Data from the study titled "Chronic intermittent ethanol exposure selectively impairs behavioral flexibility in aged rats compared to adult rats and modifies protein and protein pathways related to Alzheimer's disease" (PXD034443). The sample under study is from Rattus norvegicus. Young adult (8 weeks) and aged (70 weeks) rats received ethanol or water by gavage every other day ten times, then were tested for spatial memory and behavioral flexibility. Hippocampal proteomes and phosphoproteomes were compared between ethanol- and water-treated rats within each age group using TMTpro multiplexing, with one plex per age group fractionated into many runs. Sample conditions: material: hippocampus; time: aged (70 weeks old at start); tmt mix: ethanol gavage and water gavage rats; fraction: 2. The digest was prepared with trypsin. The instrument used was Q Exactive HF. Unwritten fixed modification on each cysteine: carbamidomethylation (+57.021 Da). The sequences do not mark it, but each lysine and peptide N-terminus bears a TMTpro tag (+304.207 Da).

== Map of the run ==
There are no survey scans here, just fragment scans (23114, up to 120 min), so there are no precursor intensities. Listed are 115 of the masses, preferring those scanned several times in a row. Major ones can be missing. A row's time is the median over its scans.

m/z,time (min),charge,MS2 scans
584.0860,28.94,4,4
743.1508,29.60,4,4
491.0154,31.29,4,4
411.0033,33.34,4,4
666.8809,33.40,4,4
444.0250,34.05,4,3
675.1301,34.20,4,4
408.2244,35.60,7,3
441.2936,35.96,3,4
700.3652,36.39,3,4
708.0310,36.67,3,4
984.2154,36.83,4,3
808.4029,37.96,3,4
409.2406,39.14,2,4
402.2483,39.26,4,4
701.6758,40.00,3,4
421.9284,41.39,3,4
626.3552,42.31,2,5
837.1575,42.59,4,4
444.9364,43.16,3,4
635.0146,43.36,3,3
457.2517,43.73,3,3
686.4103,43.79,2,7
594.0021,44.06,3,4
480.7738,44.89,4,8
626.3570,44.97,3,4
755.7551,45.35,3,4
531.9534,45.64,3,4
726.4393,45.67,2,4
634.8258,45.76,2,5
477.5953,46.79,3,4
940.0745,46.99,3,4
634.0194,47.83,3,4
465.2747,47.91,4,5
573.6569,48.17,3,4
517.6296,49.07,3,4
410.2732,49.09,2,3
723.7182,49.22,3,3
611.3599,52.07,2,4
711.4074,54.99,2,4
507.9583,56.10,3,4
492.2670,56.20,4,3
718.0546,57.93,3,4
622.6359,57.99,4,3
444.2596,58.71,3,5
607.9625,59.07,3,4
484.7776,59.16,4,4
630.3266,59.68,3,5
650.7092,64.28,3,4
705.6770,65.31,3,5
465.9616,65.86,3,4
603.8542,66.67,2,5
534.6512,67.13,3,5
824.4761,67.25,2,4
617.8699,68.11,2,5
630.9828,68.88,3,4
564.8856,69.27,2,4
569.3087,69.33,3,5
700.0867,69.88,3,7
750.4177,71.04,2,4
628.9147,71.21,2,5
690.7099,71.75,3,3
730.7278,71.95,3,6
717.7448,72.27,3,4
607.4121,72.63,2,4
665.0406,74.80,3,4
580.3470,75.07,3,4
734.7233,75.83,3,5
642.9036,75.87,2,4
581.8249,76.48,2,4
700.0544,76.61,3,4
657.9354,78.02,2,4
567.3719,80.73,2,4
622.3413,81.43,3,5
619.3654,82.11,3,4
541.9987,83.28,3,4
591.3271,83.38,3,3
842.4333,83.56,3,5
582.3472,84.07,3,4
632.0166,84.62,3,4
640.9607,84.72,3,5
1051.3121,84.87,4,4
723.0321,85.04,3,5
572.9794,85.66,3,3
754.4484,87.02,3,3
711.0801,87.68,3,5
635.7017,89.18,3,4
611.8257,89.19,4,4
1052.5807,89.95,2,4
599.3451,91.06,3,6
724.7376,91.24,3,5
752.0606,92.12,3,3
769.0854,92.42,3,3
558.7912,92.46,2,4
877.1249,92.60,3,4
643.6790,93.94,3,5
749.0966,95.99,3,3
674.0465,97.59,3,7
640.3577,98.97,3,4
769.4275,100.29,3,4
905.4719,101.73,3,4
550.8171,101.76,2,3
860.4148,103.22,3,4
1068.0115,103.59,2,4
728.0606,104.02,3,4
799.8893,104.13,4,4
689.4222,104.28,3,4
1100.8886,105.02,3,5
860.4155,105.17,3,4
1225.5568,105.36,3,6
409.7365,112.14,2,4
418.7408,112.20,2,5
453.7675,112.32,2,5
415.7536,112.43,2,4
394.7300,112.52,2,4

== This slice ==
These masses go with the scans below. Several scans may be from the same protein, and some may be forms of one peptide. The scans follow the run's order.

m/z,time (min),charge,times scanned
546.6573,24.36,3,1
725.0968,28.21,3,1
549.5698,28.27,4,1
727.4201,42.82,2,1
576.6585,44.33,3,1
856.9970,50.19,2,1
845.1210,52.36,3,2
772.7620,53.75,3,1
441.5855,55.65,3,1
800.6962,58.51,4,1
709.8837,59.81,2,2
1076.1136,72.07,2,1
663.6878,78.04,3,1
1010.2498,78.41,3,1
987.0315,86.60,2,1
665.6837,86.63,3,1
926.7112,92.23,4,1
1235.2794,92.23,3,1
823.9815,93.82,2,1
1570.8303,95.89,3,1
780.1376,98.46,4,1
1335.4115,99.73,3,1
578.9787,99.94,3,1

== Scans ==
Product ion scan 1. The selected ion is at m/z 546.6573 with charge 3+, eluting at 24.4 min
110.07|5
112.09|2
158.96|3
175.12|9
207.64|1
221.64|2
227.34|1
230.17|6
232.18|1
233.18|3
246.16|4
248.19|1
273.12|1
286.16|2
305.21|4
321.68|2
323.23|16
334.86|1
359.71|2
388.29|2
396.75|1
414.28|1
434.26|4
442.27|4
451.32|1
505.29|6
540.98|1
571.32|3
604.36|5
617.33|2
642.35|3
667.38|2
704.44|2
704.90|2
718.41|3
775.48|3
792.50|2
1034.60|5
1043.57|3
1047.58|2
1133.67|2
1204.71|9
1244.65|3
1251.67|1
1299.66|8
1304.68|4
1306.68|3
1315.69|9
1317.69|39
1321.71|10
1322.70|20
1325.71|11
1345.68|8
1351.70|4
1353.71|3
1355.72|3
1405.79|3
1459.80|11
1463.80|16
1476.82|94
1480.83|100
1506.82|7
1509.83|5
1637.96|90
Putative peptide: EAVNQANKR
ID confidence: 90%
Protein: Glutamate receptor ionotropic, NMDA 1 (Grin1, P35439)
Peak assignments: immonium R-NH3 112.09 | y1 175.12 | intact tag 305.21 | y4++ 396.75 | b1 434.26 | b2 505.29 | p-NH3+++ 540.98 | b3 604.36 | y3-NH3 704.44 | b4 718.41 | y4-NH3 775.48 | y4 792.50 | y6 1034.60 | y7 1133.67 | y8 1204.71 | p 1637.96

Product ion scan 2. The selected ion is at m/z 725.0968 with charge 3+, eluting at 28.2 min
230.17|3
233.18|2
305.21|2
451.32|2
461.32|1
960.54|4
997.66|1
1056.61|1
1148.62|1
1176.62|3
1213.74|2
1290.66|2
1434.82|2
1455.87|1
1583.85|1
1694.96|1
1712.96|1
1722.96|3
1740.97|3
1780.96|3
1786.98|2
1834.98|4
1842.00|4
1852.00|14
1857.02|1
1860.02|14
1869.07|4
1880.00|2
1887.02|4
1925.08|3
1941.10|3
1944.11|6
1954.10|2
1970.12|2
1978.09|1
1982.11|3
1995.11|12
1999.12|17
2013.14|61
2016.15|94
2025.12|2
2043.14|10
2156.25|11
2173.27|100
Putative peptide: RQELESENKK
ID confidence: 90%
Protein: Unconventional myosin-Va (Myo5a, Q9QYF3) (or a close relative)
Peak assignments: intact tag 305.21 | y1 451.32 | b1 461.32 | b5 960.54 | y3 997.66 | a7 1148.62 | b7 1176.62 | y5 1213.74 | b8 1290.66 | y7 1455.87 | y9-H2O 1694.96 | y9 1712.96 | b9 1722.96 | p 2173.27

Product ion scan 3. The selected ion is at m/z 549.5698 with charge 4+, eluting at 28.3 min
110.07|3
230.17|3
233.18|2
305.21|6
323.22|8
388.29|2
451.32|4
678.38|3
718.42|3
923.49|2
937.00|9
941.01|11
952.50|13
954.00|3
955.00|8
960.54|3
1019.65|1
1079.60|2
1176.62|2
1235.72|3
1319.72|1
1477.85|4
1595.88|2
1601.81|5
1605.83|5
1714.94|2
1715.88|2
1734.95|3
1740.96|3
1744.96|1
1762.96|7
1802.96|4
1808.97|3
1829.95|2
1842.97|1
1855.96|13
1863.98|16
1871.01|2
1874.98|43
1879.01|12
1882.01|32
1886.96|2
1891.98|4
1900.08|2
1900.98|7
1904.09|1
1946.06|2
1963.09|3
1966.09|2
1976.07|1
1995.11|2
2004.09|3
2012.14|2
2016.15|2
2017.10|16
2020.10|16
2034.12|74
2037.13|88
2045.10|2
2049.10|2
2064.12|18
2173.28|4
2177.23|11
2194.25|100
Putative peptide: unidentified

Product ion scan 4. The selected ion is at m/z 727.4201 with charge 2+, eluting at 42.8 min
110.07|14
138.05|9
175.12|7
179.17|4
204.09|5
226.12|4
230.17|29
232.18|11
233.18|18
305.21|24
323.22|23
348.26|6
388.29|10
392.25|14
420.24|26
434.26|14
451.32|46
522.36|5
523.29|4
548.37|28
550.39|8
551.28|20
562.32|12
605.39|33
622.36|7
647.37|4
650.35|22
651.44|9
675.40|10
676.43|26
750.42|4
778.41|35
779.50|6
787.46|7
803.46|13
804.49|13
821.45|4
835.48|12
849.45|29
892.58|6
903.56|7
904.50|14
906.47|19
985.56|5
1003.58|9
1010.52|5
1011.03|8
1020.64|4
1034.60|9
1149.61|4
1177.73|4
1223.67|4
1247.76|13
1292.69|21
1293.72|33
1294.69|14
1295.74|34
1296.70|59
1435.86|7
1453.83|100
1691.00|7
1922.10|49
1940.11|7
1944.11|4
Putative peptide: DMVQAGPK
ID confidence: 99%
Protein: RUS family member 1 (Rusf1, Q499P8)
Peak assignments: internal AGP 226.12 | intact tag 305.21 | a1 392.25 | b1 420.24 | y1 451.32 | a2 523.29 | y2 548.37 | b2 551.28 | y3 605.39 | a3 622.36 | b3 650.35 | y4 676.43 | a4 750.42 | b4 778.41 | y5-NH3 787.46 | y5 804.49 | a5 821.45 | b5 849.45 | y6 903.56 | b6 906.47 | y7 1034.60 | p 1453.83

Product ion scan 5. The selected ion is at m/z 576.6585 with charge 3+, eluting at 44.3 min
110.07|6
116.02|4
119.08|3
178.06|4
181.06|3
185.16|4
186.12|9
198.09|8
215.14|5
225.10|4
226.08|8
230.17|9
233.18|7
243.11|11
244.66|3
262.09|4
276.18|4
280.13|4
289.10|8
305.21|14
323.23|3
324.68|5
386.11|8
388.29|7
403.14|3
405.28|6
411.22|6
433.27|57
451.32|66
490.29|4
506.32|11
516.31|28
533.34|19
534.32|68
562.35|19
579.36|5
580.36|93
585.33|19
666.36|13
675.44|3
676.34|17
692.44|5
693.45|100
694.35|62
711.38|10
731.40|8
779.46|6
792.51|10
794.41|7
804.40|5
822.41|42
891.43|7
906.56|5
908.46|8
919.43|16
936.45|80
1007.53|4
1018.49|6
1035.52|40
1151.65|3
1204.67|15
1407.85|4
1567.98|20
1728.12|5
Putative peptide: QTCQNVLEK
ID confidence: 99%
Protein: Unconventional myosin-Va (Myo5a, Q9QYF3)
Peak assignments: internal QN 243.11 | internal TC 262.09 | internal CQ 289.10 | intact tag 305.21 | internal CQN 403.14 | a1 405.28 | b1 433.27 | y1 451.32 | a2 506.32 | b2-H2O 516.31 | b2 534.32 | y2-H2O 562.35 | y2 580.36 | a3 666.36 | y3-H2O 675.44 | b3-H2O 676.34 | y3 693.45 | b3 694.35 | y4 792.51 | a4 794.41 | b4-H2O 804.40 | b4 822.41 | y5 906.56 | a5 908.46 | b5-NH3 919.43 | b5 936.45 | a6 1007.53 | b6-NH3 1018.49 | b6 1035.52

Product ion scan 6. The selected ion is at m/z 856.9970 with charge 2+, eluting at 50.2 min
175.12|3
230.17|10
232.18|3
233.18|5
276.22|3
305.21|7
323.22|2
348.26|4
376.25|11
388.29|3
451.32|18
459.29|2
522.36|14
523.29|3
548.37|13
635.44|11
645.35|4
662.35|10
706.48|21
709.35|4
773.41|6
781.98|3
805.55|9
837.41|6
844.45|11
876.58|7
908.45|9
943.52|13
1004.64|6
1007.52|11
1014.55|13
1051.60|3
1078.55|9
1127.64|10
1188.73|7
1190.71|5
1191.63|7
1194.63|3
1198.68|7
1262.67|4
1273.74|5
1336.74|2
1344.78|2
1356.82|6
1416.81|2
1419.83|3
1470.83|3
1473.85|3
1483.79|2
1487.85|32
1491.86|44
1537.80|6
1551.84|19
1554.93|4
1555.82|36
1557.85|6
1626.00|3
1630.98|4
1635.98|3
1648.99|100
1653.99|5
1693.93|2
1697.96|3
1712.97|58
Putative peptide: AM[+15.9949]GEQAVALAK
ID confidence: 99%
Protein: Propionyl-CoA carboxylase alpha chain, mitochondrial (Pcca, A0A8I6A8G9)
Peak assignments: intact tag 305.21 | a1 348.26 | b1 376.25 | y1 451.32 | b2-CH4SO 459.29 | y2 522.36 | b2 523.29 | y3 635.44 | b4-CH4SO 645.35 | y4 706.48 | b4 709.35 | b5-CH4SO 773.41 | y5 805.55 | b5 837.41 | b6-CH4SO 844.45 | y6 876.58 | b6 908.45 | b7-CH4SO 943.52 | y7 1004.64 | b7 1007.52 | b8-CH4SO 1014.55 | b8 1078.55 | b9-CH4SO 1127.64 | y9 1190.71 | b9 1191.63 | b10-CH4SO 1198.68 | b10 1262.67 | y10-CH4SO 1273.74

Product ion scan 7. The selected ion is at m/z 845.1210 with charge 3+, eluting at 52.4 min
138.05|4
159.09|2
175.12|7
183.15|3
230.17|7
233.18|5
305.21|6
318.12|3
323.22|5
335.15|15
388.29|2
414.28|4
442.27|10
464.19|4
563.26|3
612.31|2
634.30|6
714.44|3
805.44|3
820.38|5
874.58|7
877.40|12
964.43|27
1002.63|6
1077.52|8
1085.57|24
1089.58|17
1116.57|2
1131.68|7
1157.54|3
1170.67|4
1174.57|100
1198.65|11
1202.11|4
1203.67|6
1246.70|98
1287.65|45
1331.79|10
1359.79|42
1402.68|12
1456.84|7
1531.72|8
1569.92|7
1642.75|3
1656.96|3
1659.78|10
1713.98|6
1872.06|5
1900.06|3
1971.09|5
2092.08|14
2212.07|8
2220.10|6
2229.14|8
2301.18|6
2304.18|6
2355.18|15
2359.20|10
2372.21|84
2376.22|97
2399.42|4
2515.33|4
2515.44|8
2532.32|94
Putative peptide: HKQEDIPISGWAVECR
ID confidence: 99%
Protein: Propionyl-CoA carboxylase alpha chain, mitochondrial (Pcca, A0A8I6A8G9)
Peak assignments: immonium W 159.09 | y1 175.12 | intact tag 305.21 | y2-NH3 318.12 | y2 335.15 | a1 414.28 | b1 442.27 | y3 464.19 | y4 563.26 | internal PISGWA 612.31 | y5 634.30 | internal KQED 805.44 | y6 820.38 | b2 874.58 | y7 877.40 | y8 964.43 | b3 1002.63 | y9 1077.52 | b4 1131.68 | y10-NH3 1157.54 | y10 1174.57 | b5 1246.70 | y11 1287.65 | a6 1331.79 | b6 1359.79 | y12 1402.68 | b7 1456.84 | y13 1531.72 | b8 1569.92 | y14-NH3 1642.75 | b9 1656.96 | y14 1659.78 | b10 1713.98 | a11 1872.06 | b11 1900.06 | b12 1971.09 | y15 2092.08

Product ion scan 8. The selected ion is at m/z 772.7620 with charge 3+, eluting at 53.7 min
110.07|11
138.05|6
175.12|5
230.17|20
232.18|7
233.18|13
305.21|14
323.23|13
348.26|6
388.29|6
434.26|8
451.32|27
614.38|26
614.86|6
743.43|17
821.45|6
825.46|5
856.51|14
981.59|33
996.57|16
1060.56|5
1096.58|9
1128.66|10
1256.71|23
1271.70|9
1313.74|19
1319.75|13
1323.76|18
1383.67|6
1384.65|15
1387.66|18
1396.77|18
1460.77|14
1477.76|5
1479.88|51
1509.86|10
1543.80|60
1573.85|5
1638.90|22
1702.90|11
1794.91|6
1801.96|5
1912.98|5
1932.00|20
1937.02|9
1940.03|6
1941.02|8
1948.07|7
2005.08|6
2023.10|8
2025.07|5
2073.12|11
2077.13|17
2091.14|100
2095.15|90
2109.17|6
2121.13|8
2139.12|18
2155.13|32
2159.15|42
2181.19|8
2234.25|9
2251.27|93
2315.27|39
Putative peptide: EKDFQGM[+15.9949]LEYK
ID confidence: 99%
Protein: a variant or close relative of Unconventional myosin-Va (Myo5a, Q9QYF3)
Peak assignments: intact tag 305.21 | b1 434.26 | y1 451.32 | y2 614.38 | y3 743.43 | y4 856.51 | b3 981.59 | y6-CH4SO 996.57 | y6 1060.56 | b4 1128.66 | b5 1256.71 | y8-CH4SO 1271.70 | b6 1313.74 | b7-CH4SO 1396.77 | b7 1460.77 | b8-CH4SO 1509.86 | b8 1573.85 | b9-CH4SO 1638.90 | b9 1702.90 | b10-CH4SO 1801.96

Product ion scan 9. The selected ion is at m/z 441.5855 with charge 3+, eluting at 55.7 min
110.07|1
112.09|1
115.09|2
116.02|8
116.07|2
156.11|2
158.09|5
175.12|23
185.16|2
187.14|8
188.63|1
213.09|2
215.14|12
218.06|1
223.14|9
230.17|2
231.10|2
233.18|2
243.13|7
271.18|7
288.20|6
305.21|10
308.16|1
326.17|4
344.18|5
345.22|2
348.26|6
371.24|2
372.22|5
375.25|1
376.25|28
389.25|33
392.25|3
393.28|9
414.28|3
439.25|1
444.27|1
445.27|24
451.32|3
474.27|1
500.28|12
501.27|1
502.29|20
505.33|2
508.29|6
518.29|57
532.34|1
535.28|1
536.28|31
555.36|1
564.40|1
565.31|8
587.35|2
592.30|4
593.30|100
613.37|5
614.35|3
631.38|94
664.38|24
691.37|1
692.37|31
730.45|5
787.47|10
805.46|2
Putative peptide: ACGVLETIR
ID confidence: 99%
Protein: Unconventional myosin-Va (Myo5a, Q9QYF3) (or a close relative)
Peak assignments: immonium R-NH3 112.09 | y1-NH3 158.09 | y1 175.12 | internal TI-CO 187.14 | internal ET-H2O 213.09 | internal TI 215.14 | internal CG 218.06 | internal ET 231.10 | internal LE 243.13 | y2-NH3 271.18 | y2 288.20 | intact tag 305.21 | internal LET-H2O 326.17 | internal LET 344.18 | a1 348.26 | y3-H2O 371.24 | y3-NH3 372.22 | b1 376.25 | y3 389.25 | y4-H2O 500.28 | y4-NH3 501.27 | a2 508.29 | y4 518.29 | b2 536.28 | a3 565.31 | b3 593.30 | y5-H2O 613.37 | y5-NH3 614.35 | y5 631.38 | a4 664.38 | b4 692.37 | y6 730.45 | y7 787.47 | b5 805.46

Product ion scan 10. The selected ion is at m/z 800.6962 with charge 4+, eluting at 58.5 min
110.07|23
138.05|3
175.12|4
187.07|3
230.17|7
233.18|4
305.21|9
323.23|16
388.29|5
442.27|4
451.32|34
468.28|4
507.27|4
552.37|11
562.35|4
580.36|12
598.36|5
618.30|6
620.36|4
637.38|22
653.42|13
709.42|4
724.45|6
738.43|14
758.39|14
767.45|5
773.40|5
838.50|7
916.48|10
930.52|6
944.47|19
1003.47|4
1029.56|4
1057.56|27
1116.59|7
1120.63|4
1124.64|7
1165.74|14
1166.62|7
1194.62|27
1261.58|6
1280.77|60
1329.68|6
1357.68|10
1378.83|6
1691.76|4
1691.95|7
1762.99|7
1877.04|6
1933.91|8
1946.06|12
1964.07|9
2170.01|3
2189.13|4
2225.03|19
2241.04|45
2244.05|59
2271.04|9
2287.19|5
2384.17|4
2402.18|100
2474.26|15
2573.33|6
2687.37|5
Putative peptide: SDILKDPPSEANSIQSANATTK
ID confidence: 90%
Protein: RING1 and YY1 binding protein (LOC120102351, A0ABK0M3Z6)
Peak assignments: intact tag 305.21 | y1 451.32 | b2 507.27 | y2 552.37 | b3 620.36 | y3 653.42 | y4 724.45 | y5 838.50 | b14-H2O++ 1029.56 | b5 1165.74 | b6 1280.77

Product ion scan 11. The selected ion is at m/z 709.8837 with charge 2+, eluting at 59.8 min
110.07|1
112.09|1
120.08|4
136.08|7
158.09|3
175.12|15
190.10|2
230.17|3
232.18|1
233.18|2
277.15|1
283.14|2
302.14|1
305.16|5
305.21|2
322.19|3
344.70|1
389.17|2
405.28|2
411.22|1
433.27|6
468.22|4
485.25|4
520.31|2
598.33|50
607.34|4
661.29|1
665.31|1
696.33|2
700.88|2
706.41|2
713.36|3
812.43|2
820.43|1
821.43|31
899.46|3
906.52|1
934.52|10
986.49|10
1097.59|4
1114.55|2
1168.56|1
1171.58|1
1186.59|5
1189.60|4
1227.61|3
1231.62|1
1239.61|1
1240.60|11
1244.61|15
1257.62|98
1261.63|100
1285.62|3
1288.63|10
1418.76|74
Putative peptide: QSSVDIYFR
ID confidence: 99%
Protein: Glutamate receptor ionotropic, NMDA 1 (Grin1, P35439)
Peak assignments: immonium R-NH3 112.09 | immonium F 120.08 | immonium Y 136.08 | y1-NH3 158.09 | y1 175.12 | internal SVD 302.14 | y2-NH3 305.16 | intact tag 305.21 | y2 322.19 | internal SSVD 389.17 | a1 405.28 | b1 433.27 | y3-NH3 468.22 | y3 485.25 | b2 520.31 | y4 598.33 | b3 607.34 | y5-NH3 696.33 | p-H2O++ 700.88 | b4 706.41 | y5 713.36 | y6 812.43 | b5 821.43 | y7 899.46 | a6 906.52 | b6 934.52 | y8 986.49 | b7 1097.59 | p 1418.76

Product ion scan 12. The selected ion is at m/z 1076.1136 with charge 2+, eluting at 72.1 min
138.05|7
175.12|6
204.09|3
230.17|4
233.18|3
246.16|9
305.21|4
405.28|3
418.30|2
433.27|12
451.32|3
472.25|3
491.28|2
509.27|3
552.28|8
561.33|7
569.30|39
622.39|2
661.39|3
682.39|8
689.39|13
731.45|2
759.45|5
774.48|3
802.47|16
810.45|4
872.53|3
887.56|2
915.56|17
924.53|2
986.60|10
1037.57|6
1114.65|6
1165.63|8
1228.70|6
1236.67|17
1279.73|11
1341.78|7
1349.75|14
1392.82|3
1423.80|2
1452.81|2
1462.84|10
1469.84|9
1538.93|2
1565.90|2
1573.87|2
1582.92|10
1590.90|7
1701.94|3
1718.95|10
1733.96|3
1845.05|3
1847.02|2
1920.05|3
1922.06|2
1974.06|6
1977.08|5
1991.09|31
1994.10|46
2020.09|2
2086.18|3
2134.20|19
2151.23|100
Putative peptide: QQQLLAQNLQLPPEAR
ID confidence: 99%
Protein: Unconventional myosin-Va (Myo5a, Q9QYF3)
Peak assignments: y1 175.12 | y2 246.16 | intact tag 305.21 | a1 405.28 | b1 433.27 | y4 472.25 | y5-NH3 552.28 | b2 561.33 | y5 569.30 | a3 661.39 | y6 682.39 | b3 689.39 | a4 774.48 | b4 802.47 | y7 810.45 | a5 887.56 | b5 915.56 | b6 986.60 | y9 1037.57 | b7 1114.65 | y10 1165.63 | b8 1228.70 | y11 1236.67 | b9 1341.78 | y12 1349.75 | b10-NH3 1452.81 | y13 1462.84 | b10 1469.84 | b11-NH3 1565.90 | y14-NH3 1573.87 | b11 1582.92 | y14 1590.90 | y15-NH3 1701.94 | y15 1718.95 | p 2151.23

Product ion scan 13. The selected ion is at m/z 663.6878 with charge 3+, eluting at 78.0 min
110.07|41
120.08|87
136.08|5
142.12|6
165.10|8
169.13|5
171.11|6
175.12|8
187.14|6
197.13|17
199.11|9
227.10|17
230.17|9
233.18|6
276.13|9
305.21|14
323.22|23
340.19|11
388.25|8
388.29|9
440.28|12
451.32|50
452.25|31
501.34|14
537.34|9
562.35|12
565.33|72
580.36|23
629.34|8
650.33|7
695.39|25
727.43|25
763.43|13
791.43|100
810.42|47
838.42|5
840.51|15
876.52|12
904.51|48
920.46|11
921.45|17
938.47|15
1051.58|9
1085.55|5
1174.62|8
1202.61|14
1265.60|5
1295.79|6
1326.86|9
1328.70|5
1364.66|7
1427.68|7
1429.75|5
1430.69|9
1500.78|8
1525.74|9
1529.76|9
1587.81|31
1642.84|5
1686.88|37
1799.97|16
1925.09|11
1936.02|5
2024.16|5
Putative peptide: M[+15.9949]LPELFQDDEK
ID confidence: 99%
Protein: Unconventional myosin-Va (Myo5a, Q9QYF3)
Peak assignments: immonium F 120.08 | internal PE-CO 199.11 | internal PE 227.10 | internal FQ 276.13 | intact tag 305.21 | internal LPE 340.19 | y1 451.32 | b1 452.25 | b2-CH4SO 501.34 | a2 537.34 | y2-H2O 562.35 | b2 565.33 | y2 580.36 | y3 695.39 | b4-CH4SO 727.43 | a4 763.43 | b4 791.43 | y4 810.42 | b5-CH4SO 840.51 | a5 876.52 | b5 904.51 | y5-H2O 920.46 | y5-NH3 921.45 | y5 938.47 | b6 1051.58 | y6 1085.55

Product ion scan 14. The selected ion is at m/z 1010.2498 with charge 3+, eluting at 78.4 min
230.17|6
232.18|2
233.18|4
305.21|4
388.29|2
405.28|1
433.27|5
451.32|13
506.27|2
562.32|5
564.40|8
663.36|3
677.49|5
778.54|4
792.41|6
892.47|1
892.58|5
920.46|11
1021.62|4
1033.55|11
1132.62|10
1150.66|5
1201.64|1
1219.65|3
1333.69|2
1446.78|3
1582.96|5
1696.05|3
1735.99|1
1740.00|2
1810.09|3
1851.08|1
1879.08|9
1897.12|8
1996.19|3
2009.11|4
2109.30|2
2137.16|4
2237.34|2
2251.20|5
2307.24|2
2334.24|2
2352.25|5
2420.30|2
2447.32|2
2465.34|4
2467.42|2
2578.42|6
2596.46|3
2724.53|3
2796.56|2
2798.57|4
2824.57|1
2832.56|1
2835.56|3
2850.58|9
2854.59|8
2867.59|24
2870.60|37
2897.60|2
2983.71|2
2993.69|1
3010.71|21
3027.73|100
Putative peptide: QETEQLVSNLKEENTLLK
ID confidence: 99%
Protein: Unconventional myosin-Va (Myo5a, Q9QYF3)
Peak assignments: intact tag 305.21 | a1 405.28 | b1 433.27 | y1 451.32 | b2 562.32 | y2 564.40 | b3 663.36 | y3 677.49 | y4 778.54 | b4 792.41 | a5 892.47 | y5 892.58 | b5 920.46 | y6 1021.62 | b6 1033.55 | b7 1132.62 | y7 1150.66 | b8-H2O 1201.64 | b8 1219.65 | b9 1333.69 | b10 1446.78 | y8 1582.96 | y9 1696.05 | y10 1810.09 | a11 1851.08 | b11 1879.08 | y11 1897.12 | y12 1996.19 | b13 2137.16 | y14 2237.34 | b14 2251.20 | b15-H2O 2334.24 | b15 2352.25 | b16-H2O 2447.32 | b16 2465.34 | y16 2467.42 | b17 2578.42 | y17 2596.46

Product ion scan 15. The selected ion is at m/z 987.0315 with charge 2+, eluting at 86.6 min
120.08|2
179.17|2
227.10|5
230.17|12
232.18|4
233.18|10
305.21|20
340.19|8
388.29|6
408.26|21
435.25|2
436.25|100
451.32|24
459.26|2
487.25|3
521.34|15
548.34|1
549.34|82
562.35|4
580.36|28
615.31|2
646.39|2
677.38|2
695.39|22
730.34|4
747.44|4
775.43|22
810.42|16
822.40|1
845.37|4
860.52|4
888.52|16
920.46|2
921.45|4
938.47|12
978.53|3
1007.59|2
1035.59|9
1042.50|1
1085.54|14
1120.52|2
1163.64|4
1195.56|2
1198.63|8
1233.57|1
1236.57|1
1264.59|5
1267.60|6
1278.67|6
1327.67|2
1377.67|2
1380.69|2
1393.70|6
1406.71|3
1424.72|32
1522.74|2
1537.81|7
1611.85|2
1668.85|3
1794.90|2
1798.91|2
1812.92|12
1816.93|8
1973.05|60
Against scan 13, this peptide measures about 15.99 Da lighter. Recurring here: that scan's y1, y2, y3, y4, y5 and y6. Shifted by that mass: that scan's b1 to 436.25, b2 to 549.34, b4 to 775.43, b5 to 888.52, b6 to 1035.59.
Putative peptide: MLPELFQDDEK
ID confidence: 99%
Protein: Unconventional myosin-Va (Myo5a, Q9QYF3)
Peak assignments: immonium F 120.08 | internal PE 227.10 | intact tag 305.21 | internal LPE 340.19 | a1 408.26 | b1 436.25 | y1 451.32 | internal PELF 487.25 | a2 521.34 | b2 549.34 | y2-H2O 562.35 | y2 580.36 | internal PELFQ 615.31 | b3 646.39 | y3-H2O 677.38 | y3 695.39 | internal PELFQD 730.34 | a4 747.44 | b4 775.43 | y4 810.42 | a5 860.52 | b5 888.52 | y5-H2O 920.46 | y5-NH3 921.45 | y5 938.47 | p-NH3++ 978.53 | a6 1007.59 | b6 1035.59 | y6 1085.54 | b7 1163.64 | y7 1198.63 | b8 1278.67 | y8 1327.67 | b9 1393.70 | y9-H2O 1406.71 | y9 1424.72 | b10 1522.74 | y10 1537.81 | p 1973.05

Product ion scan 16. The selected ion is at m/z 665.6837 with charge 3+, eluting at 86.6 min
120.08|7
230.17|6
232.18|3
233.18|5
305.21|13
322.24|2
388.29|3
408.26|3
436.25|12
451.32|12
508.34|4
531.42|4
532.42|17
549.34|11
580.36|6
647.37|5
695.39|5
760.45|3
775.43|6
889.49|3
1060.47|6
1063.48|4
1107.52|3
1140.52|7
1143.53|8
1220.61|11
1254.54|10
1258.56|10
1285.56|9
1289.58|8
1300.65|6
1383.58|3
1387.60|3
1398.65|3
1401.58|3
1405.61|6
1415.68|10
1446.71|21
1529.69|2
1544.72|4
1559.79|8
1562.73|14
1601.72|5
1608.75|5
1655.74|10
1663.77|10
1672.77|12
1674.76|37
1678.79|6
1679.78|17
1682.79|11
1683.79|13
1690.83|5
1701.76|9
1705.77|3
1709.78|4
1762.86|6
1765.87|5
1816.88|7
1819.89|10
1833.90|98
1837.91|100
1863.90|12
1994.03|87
Against scan 15, the neutral mass is about 21.98 Da heavier. Shared peaks include that scan's b1, b2, b4, y1, y2 and y3. Shifted by that mass: that scan's b8 to 1300.65, b9 to 1415.68, b10 to 1544.72, y6 to 1107.52, y7 to 1220.61.
Putative peptide: MLPELFQDDEK and a sodium ion in place of a proton (+21.982 Da), position not fixed by the fragments
ID confidence: 90%
Protein: Unconventional myosin-Va (Myo5a, Q9QYF3)
Peak assignments: immonium F 120.08 | intact tag 305.21 | a1 408.26 | b1 436.25 | y1 451.32 | b2 549.34 | y2 580.36 | y3 695.39 | b4 775.43 | y6 1107.52 | y7 1220.61 | b8 1300.65 | b9-NH3 1398.65 | b9 1415.68 | y9 1446.71 | b10 1544.72 | y10 1559.79

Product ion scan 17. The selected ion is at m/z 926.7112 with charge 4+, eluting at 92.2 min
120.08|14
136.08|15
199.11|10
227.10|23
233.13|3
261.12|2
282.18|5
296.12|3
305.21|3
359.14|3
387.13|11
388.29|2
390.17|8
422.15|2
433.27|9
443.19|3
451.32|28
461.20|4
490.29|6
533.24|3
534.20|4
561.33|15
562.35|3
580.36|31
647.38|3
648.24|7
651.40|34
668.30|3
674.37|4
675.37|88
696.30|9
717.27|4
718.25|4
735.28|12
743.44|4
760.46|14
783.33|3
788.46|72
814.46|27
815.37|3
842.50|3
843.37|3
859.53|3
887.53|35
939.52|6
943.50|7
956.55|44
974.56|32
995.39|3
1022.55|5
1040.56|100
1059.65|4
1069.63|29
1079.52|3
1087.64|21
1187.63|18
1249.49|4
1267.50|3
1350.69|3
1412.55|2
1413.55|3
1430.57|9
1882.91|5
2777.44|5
Putative peptide: QGANIVSLPECFNSPYGTNYFPEYAEK
ID confidence: 99%
Protein: Omega-amidase NIT2 (Nit2, Q497B0)
Peak assignments: immonium F 120.08 | immonium Y 136.08 | internal PE-CO 199.11 | internal PE 227.10 | internal PY-CO 233.13 | internal PY 261.12 | intact tag 305.21 | internal PEC 387.13 | internal PEY 390.17 | internal CFN 422.15 | b1 433.27 | y1 451.32 | internal PEYA 461.20 | b2 490.29 | internal PYGTN 533.24 | internal PECF 534.20 | b3 561.33 | y2-H2O 562.35 | y2 580.36 | a4 647.38 | internal PECFN 648.24 | y3 651.40 | b4 675.37 | internal PYGTNY 696.30 | internal PECFNS 735.28 | a5 760.46 | b5 788.46 | y4 814.46 | a6 859.53 | b6 887.53 | y5 943.50 | b7-H2O 956.55 | b7 974.56 | y6-H2O 1022.55 | y6 1040.56 | a8 1059.65 | b8-H2O 1069.63 | b8 1087.64 | y7 1187.63 | y8 1350.69 | y13 1882.91

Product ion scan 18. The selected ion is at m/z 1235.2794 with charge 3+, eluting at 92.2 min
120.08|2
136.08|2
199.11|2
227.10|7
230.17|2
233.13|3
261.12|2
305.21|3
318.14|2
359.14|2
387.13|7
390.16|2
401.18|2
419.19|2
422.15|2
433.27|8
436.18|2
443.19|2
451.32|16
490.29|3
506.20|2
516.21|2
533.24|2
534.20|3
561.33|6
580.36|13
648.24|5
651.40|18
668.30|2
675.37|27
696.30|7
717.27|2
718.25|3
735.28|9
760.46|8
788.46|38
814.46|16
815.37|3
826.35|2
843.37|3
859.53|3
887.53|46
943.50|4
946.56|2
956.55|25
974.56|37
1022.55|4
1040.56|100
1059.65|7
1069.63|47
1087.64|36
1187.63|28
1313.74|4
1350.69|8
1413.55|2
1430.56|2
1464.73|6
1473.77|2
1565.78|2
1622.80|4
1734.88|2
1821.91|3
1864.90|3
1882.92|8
Same neutral mass as scan 17, at another charge and at about the same time. Shared peaks include that scan's y2, y3, y4, y5, y6, y7, y8 and y13.
Putative peptide: QGANIVSLPECFNSPYGTNYFPEYAEK
ID confidence: 99%
Protein: Omega-amidase NIT2 (Nit2, Q497B0)
Peak assignments: immonium F 120.08 | immonium Y 136.08 | internal PE-CO 199.11 | internal PE 227.10 | internal PY-CO 233.13 | internal PY 261.12 | intact tag 305.21 | internal PYG 318.14 | internal PEC 387.13 | internal PEY 390.16 | internal PYGT 419.19 | internal CFN 422.15 | b1 433.27 | internal YGTN 436.18 | y1 451.32 | b2 490.29 | internal PYGTN 533.24 | internal PECF 534.20 | b3 561.33 | y2 580.36 | internal PECFN 648.24 | y3 651.40 | b4 675.37 | internal PYGTNY 696.30 | internal PECFNS 735.28 | a5 760.46 | b5 788.46 | y4 814.46 | a6 859.53 | b6 887.53 | y5 943.50 | a7 946.56 | b7-H2O 956.55 | b7 974.56 | y6-H2O 1022.55 | y6 1040.56 | a8 1059.65 | b8-H2O 1069.63 | b8 1087.64 | y7 1187.63 | b10 1313.74 | y8 1350.69 | y9 1464.73 | b11 1473.77 | y10 1565.78 | y11 1622.80 | b13 1734.88 | b14 1821.91 | y13-H2O 1864.90 | y13 1882.92

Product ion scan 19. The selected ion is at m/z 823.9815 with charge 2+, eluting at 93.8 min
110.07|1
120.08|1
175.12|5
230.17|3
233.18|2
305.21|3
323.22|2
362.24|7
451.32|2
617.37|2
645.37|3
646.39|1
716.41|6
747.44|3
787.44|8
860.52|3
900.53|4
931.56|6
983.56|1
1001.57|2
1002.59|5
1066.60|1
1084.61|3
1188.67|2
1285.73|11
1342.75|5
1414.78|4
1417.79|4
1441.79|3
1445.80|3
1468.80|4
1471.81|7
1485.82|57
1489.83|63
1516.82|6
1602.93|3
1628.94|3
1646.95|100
Putative peptide: GPWAALTTLSGLR
ID confidence: 99%
Protein: RUS family member 1 (Rusf1, Q499P8)
Peak assignments: y1 175.12 | intact tag 305.21 | b1 362.24 | a3 617.37 | b3 645.37 | y6 646.39 | b4 716.41 | y7 747.44 | b5 787.44 | y8 860.52 | b6 900.53 | y9 931.56 | b7-H2O 983.56 | b7 1001.57 | y10 1002.59 | b8-H2O 1084.61 | y11 1188.67 | y12 1285.73 | p 1646.95

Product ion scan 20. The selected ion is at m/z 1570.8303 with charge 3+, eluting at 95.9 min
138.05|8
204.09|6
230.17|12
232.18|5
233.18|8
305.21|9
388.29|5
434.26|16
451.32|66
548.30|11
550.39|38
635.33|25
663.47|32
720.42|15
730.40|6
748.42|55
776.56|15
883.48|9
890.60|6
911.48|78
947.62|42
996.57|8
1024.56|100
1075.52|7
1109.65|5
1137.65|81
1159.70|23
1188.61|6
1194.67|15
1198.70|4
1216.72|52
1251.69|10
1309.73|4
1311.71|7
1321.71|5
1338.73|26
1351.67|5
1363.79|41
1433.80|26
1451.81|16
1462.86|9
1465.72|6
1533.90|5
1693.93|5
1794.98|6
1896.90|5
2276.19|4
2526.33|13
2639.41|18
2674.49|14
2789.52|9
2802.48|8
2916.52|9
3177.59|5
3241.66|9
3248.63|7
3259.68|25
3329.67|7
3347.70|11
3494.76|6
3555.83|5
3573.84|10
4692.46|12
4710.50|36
Putative peptide: ENSIYLIGGSIPEEDDGKLYNTCAVFGPDGNLLVK
ID confidence: 99%
Protein: Omega-amidase NIT2 (Nit2, Q497B0)
Peak assignments: intact tag 305.21 | b1 434.26 | y1 451.32 | b2 548.30 | y2 550.39 | b3 635.33 | y3 663.47 | a4 720.42 | b4-H2O 730.40 | b4 748.42 | y4 776.56 | a5 883.48 | y5 890.60 | b5 911.48 | y6 947.62 | a6 996.57 | b6 1024.56 | a7 1109.65 | b7 1137.65 | y8 1159.70 | b8 1194.67 | y9-H2O 1198.70 | y9 1216.72 | b9 1251.69 | b10 1338.73 | y10 1363.79 | b11-H2O 1433.80 | b11 1451.81 | y11 1462.86 | y12 1533.90 | y13 1693.93 | y14 1794.98 | b18 2526.33 | b19 2639.41 | y19 2674.49 | y20 2789.52 | b20 2802.48 | b21 2916.52 | b23 3177.59 | y24-H2O 3241.66 | b24 3248.63 | y24 3259.68 | b25-H2O 3329.67 | b25 3347.70 | b26 3494.76 | y28-H2O 3555.83 | y28 3573.84 | p 4710.50

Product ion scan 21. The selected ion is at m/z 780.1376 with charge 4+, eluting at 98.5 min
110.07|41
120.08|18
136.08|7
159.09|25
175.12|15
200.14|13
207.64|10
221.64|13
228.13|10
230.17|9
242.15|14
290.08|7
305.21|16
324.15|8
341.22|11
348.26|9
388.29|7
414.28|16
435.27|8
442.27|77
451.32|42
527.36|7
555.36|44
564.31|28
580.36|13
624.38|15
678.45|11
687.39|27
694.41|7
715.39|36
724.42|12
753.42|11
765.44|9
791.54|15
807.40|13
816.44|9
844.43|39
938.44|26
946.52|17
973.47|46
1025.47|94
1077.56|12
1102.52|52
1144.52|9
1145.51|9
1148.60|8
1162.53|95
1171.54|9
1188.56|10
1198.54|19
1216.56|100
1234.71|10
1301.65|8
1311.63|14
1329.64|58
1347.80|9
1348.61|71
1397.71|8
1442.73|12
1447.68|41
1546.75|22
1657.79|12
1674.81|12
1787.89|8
Putative peptide: HLCEEENLLQVVWHSMQDEFIR with an M+1 precursor
ID confidence: 99%
Protein: Exocyst complex component 1 (Exoc1, A0A8I5ZLJ5)
Peak assignments: immonium H 110.07 | immonium F 120.08 | immonium W 159.09 | y1 175.12 | internal NL-CO 200.14 | b1++ 221.64 | internal NL 228.13 | internal LQ 242.15 | internal CE 290.08 | intact tag 305.21 | internal WH 324.15 | internal NLL 341.22 | a1 414.28 | y3 435.27 | b1 442.27 | a2 527.36 | b2 555.36 | y4 564.31 | a3 687.39 | b3 715.39 | y6 807.40 | a4 816.44 | b4 844.43 | y7 938.44 | b5 973.47 | y8 1025.47 | b6 1102.52 | y9-H2O 1144.52 | y9-NH3 1145.51 | y9 1162.53 | a7 1188.56 | b7-H2O 1198.54 | b7 1216.56 | a8 1301.65 | b8-H2O 1311.63 | b8 1329.64 | y10 1348.61 | b9 1442.73 | y11 1447.68 | y12 1546.75 | y13-NH3 1657.79 | y13 1674.81 | y14 1787.89

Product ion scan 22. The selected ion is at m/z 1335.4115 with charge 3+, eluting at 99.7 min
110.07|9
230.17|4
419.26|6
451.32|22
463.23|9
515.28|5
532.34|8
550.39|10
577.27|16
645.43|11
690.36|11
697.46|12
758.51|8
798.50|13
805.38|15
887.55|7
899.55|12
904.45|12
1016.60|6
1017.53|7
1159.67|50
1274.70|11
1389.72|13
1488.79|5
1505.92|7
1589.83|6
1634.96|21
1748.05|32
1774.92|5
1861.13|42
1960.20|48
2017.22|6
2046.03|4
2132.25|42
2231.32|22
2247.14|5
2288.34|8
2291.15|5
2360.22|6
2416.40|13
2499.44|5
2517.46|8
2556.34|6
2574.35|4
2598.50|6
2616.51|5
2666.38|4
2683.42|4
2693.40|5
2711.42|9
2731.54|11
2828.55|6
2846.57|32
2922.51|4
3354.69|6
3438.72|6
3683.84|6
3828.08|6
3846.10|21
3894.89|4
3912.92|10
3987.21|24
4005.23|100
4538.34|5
Putative peptide: unidentified

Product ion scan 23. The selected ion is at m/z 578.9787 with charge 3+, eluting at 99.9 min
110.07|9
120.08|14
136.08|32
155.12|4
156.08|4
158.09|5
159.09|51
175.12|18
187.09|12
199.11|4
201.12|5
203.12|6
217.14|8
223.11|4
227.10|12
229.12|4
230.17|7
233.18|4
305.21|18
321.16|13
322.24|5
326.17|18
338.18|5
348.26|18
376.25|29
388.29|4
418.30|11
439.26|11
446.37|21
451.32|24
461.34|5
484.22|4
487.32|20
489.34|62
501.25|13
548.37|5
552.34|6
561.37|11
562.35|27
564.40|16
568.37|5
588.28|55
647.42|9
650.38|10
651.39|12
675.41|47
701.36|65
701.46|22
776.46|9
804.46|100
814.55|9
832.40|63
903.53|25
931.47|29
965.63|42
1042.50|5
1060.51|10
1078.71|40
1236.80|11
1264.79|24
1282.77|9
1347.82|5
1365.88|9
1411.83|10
Putative peptide: ALWEVMLSYYR
ID confidence: 99%
Protein: Syndetin (Vps50, F1LSG8)
Peak assignments: immonium Y 136.08 | y1-NH3 158.09 | immonium W 159.09 | y1 175.12 | internal LS 201.12 | internal EV 229.12 | intact tag 305.21 | y2-NH3 321.16 | y2 338.18 | a1 348.26 | b1 376.25 | a2 461.34 | y3-NH3 484.22 | b2 489.34 | y3 501.25 | y4 588.28 | a3 647.42 | b3 675.41 | y5 701.36 | a4 776.46 | b4 804.46 | y6 832.40 | b5 903.53 | y7 931.47 | y8-H2O 1042.50 | y8 1060.51

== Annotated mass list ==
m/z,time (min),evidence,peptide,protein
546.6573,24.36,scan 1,EAVNQANKR,Grin1
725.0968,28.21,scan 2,RQELESENKK,Myo5a (or a close relative)
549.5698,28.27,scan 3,unassigned,-
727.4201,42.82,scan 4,DMVQAGPK,Rusf1
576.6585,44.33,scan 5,QTCQNVLEK,Myo5a
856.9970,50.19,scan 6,AM[+15.9949]GEQAVALAK,Pcca
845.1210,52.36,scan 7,HKQEDIPISGWAVECR,Pcca
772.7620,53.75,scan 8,EKDFQGM[+15.9949]LEYK,a variant or close relative of Myo5a
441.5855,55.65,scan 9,ACGVLETIR,Myo5a (or a close relative)
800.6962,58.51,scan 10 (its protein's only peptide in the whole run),SDILKDPPSEANSIQSANATTK,RING1 and YY1 binding protein (A0ABK0M3Z6) (rests on one peptide)
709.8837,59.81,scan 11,QSSVDIYFR,Grin1
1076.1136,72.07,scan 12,QQQLLAQNLQLPPEAR,Myo5a
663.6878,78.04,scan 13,M[+15.9949]LPELFQDDEK,Myo5a
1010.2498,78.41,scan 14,QETEQLVSNLKEENTLLK,Myo5a
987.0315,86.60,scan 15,MLPELFQDDEK,Myo5a
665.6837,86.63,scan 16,"MLPELFQDDEK plus a sodium ion in place of a proton (+21.982 Da), site not determined",Myo5a
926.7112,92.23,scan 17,QGANIVSLPECFNSPYGTNYFPEYAEK,Nit2
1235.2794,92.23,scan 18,QGANIVSLPECFNSPYGTNYFPEYAEK,Nit2
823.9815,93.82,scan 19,GPWAALTTLSGLR,Rusf1
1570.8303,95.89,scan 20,ENSIYLIGGSIPEEDDGKLYNTCAVFGPDGNLLVK,Nit2
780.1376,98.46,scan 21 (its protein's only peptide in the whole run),HLCEEENLLQVVWHSMQDEFIR with an M+1 precursor,Exoc1 (rests on one peptide)
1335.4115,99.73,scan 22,unassigned,-
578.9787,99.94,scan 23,ALWEVMLSYYR,Vps50

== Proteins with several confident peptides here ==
- Scans 1 and 11: 2 peptides of Glutamate receptor ionotropic, NMDA 1 (Grin1, P35439). These scans cover residues 44-52 and 686-694 of its 938 residues.
- Scans 2, 5, 8, 9, 12, 13, 14, 15 and 16: 7 peptides of Unconventional myosin-Va (Myo5a, Q9QYF3) or of its close relatives.
- Scans 4 and 19: 2 peptides of RUS family member 1 (Rusf1, Q499P8). These scans cover residues 60-72 and 404-411 of its 466 residues.
- Scans 6 and 7: 2 peptides of Propionyl-CoA carboxylase alpha chain, mitochondrial (Pcca, A0A8I6A8G9). These scans cover residues 326-336 and 395-410 of its 739 residues.
- Scans 17, 18 and 20: 2 peptides of Omega-amidase NIT2 (Nit2, Q497B0). These scans cover residues 34-60 and 75-109 of its 276 residues.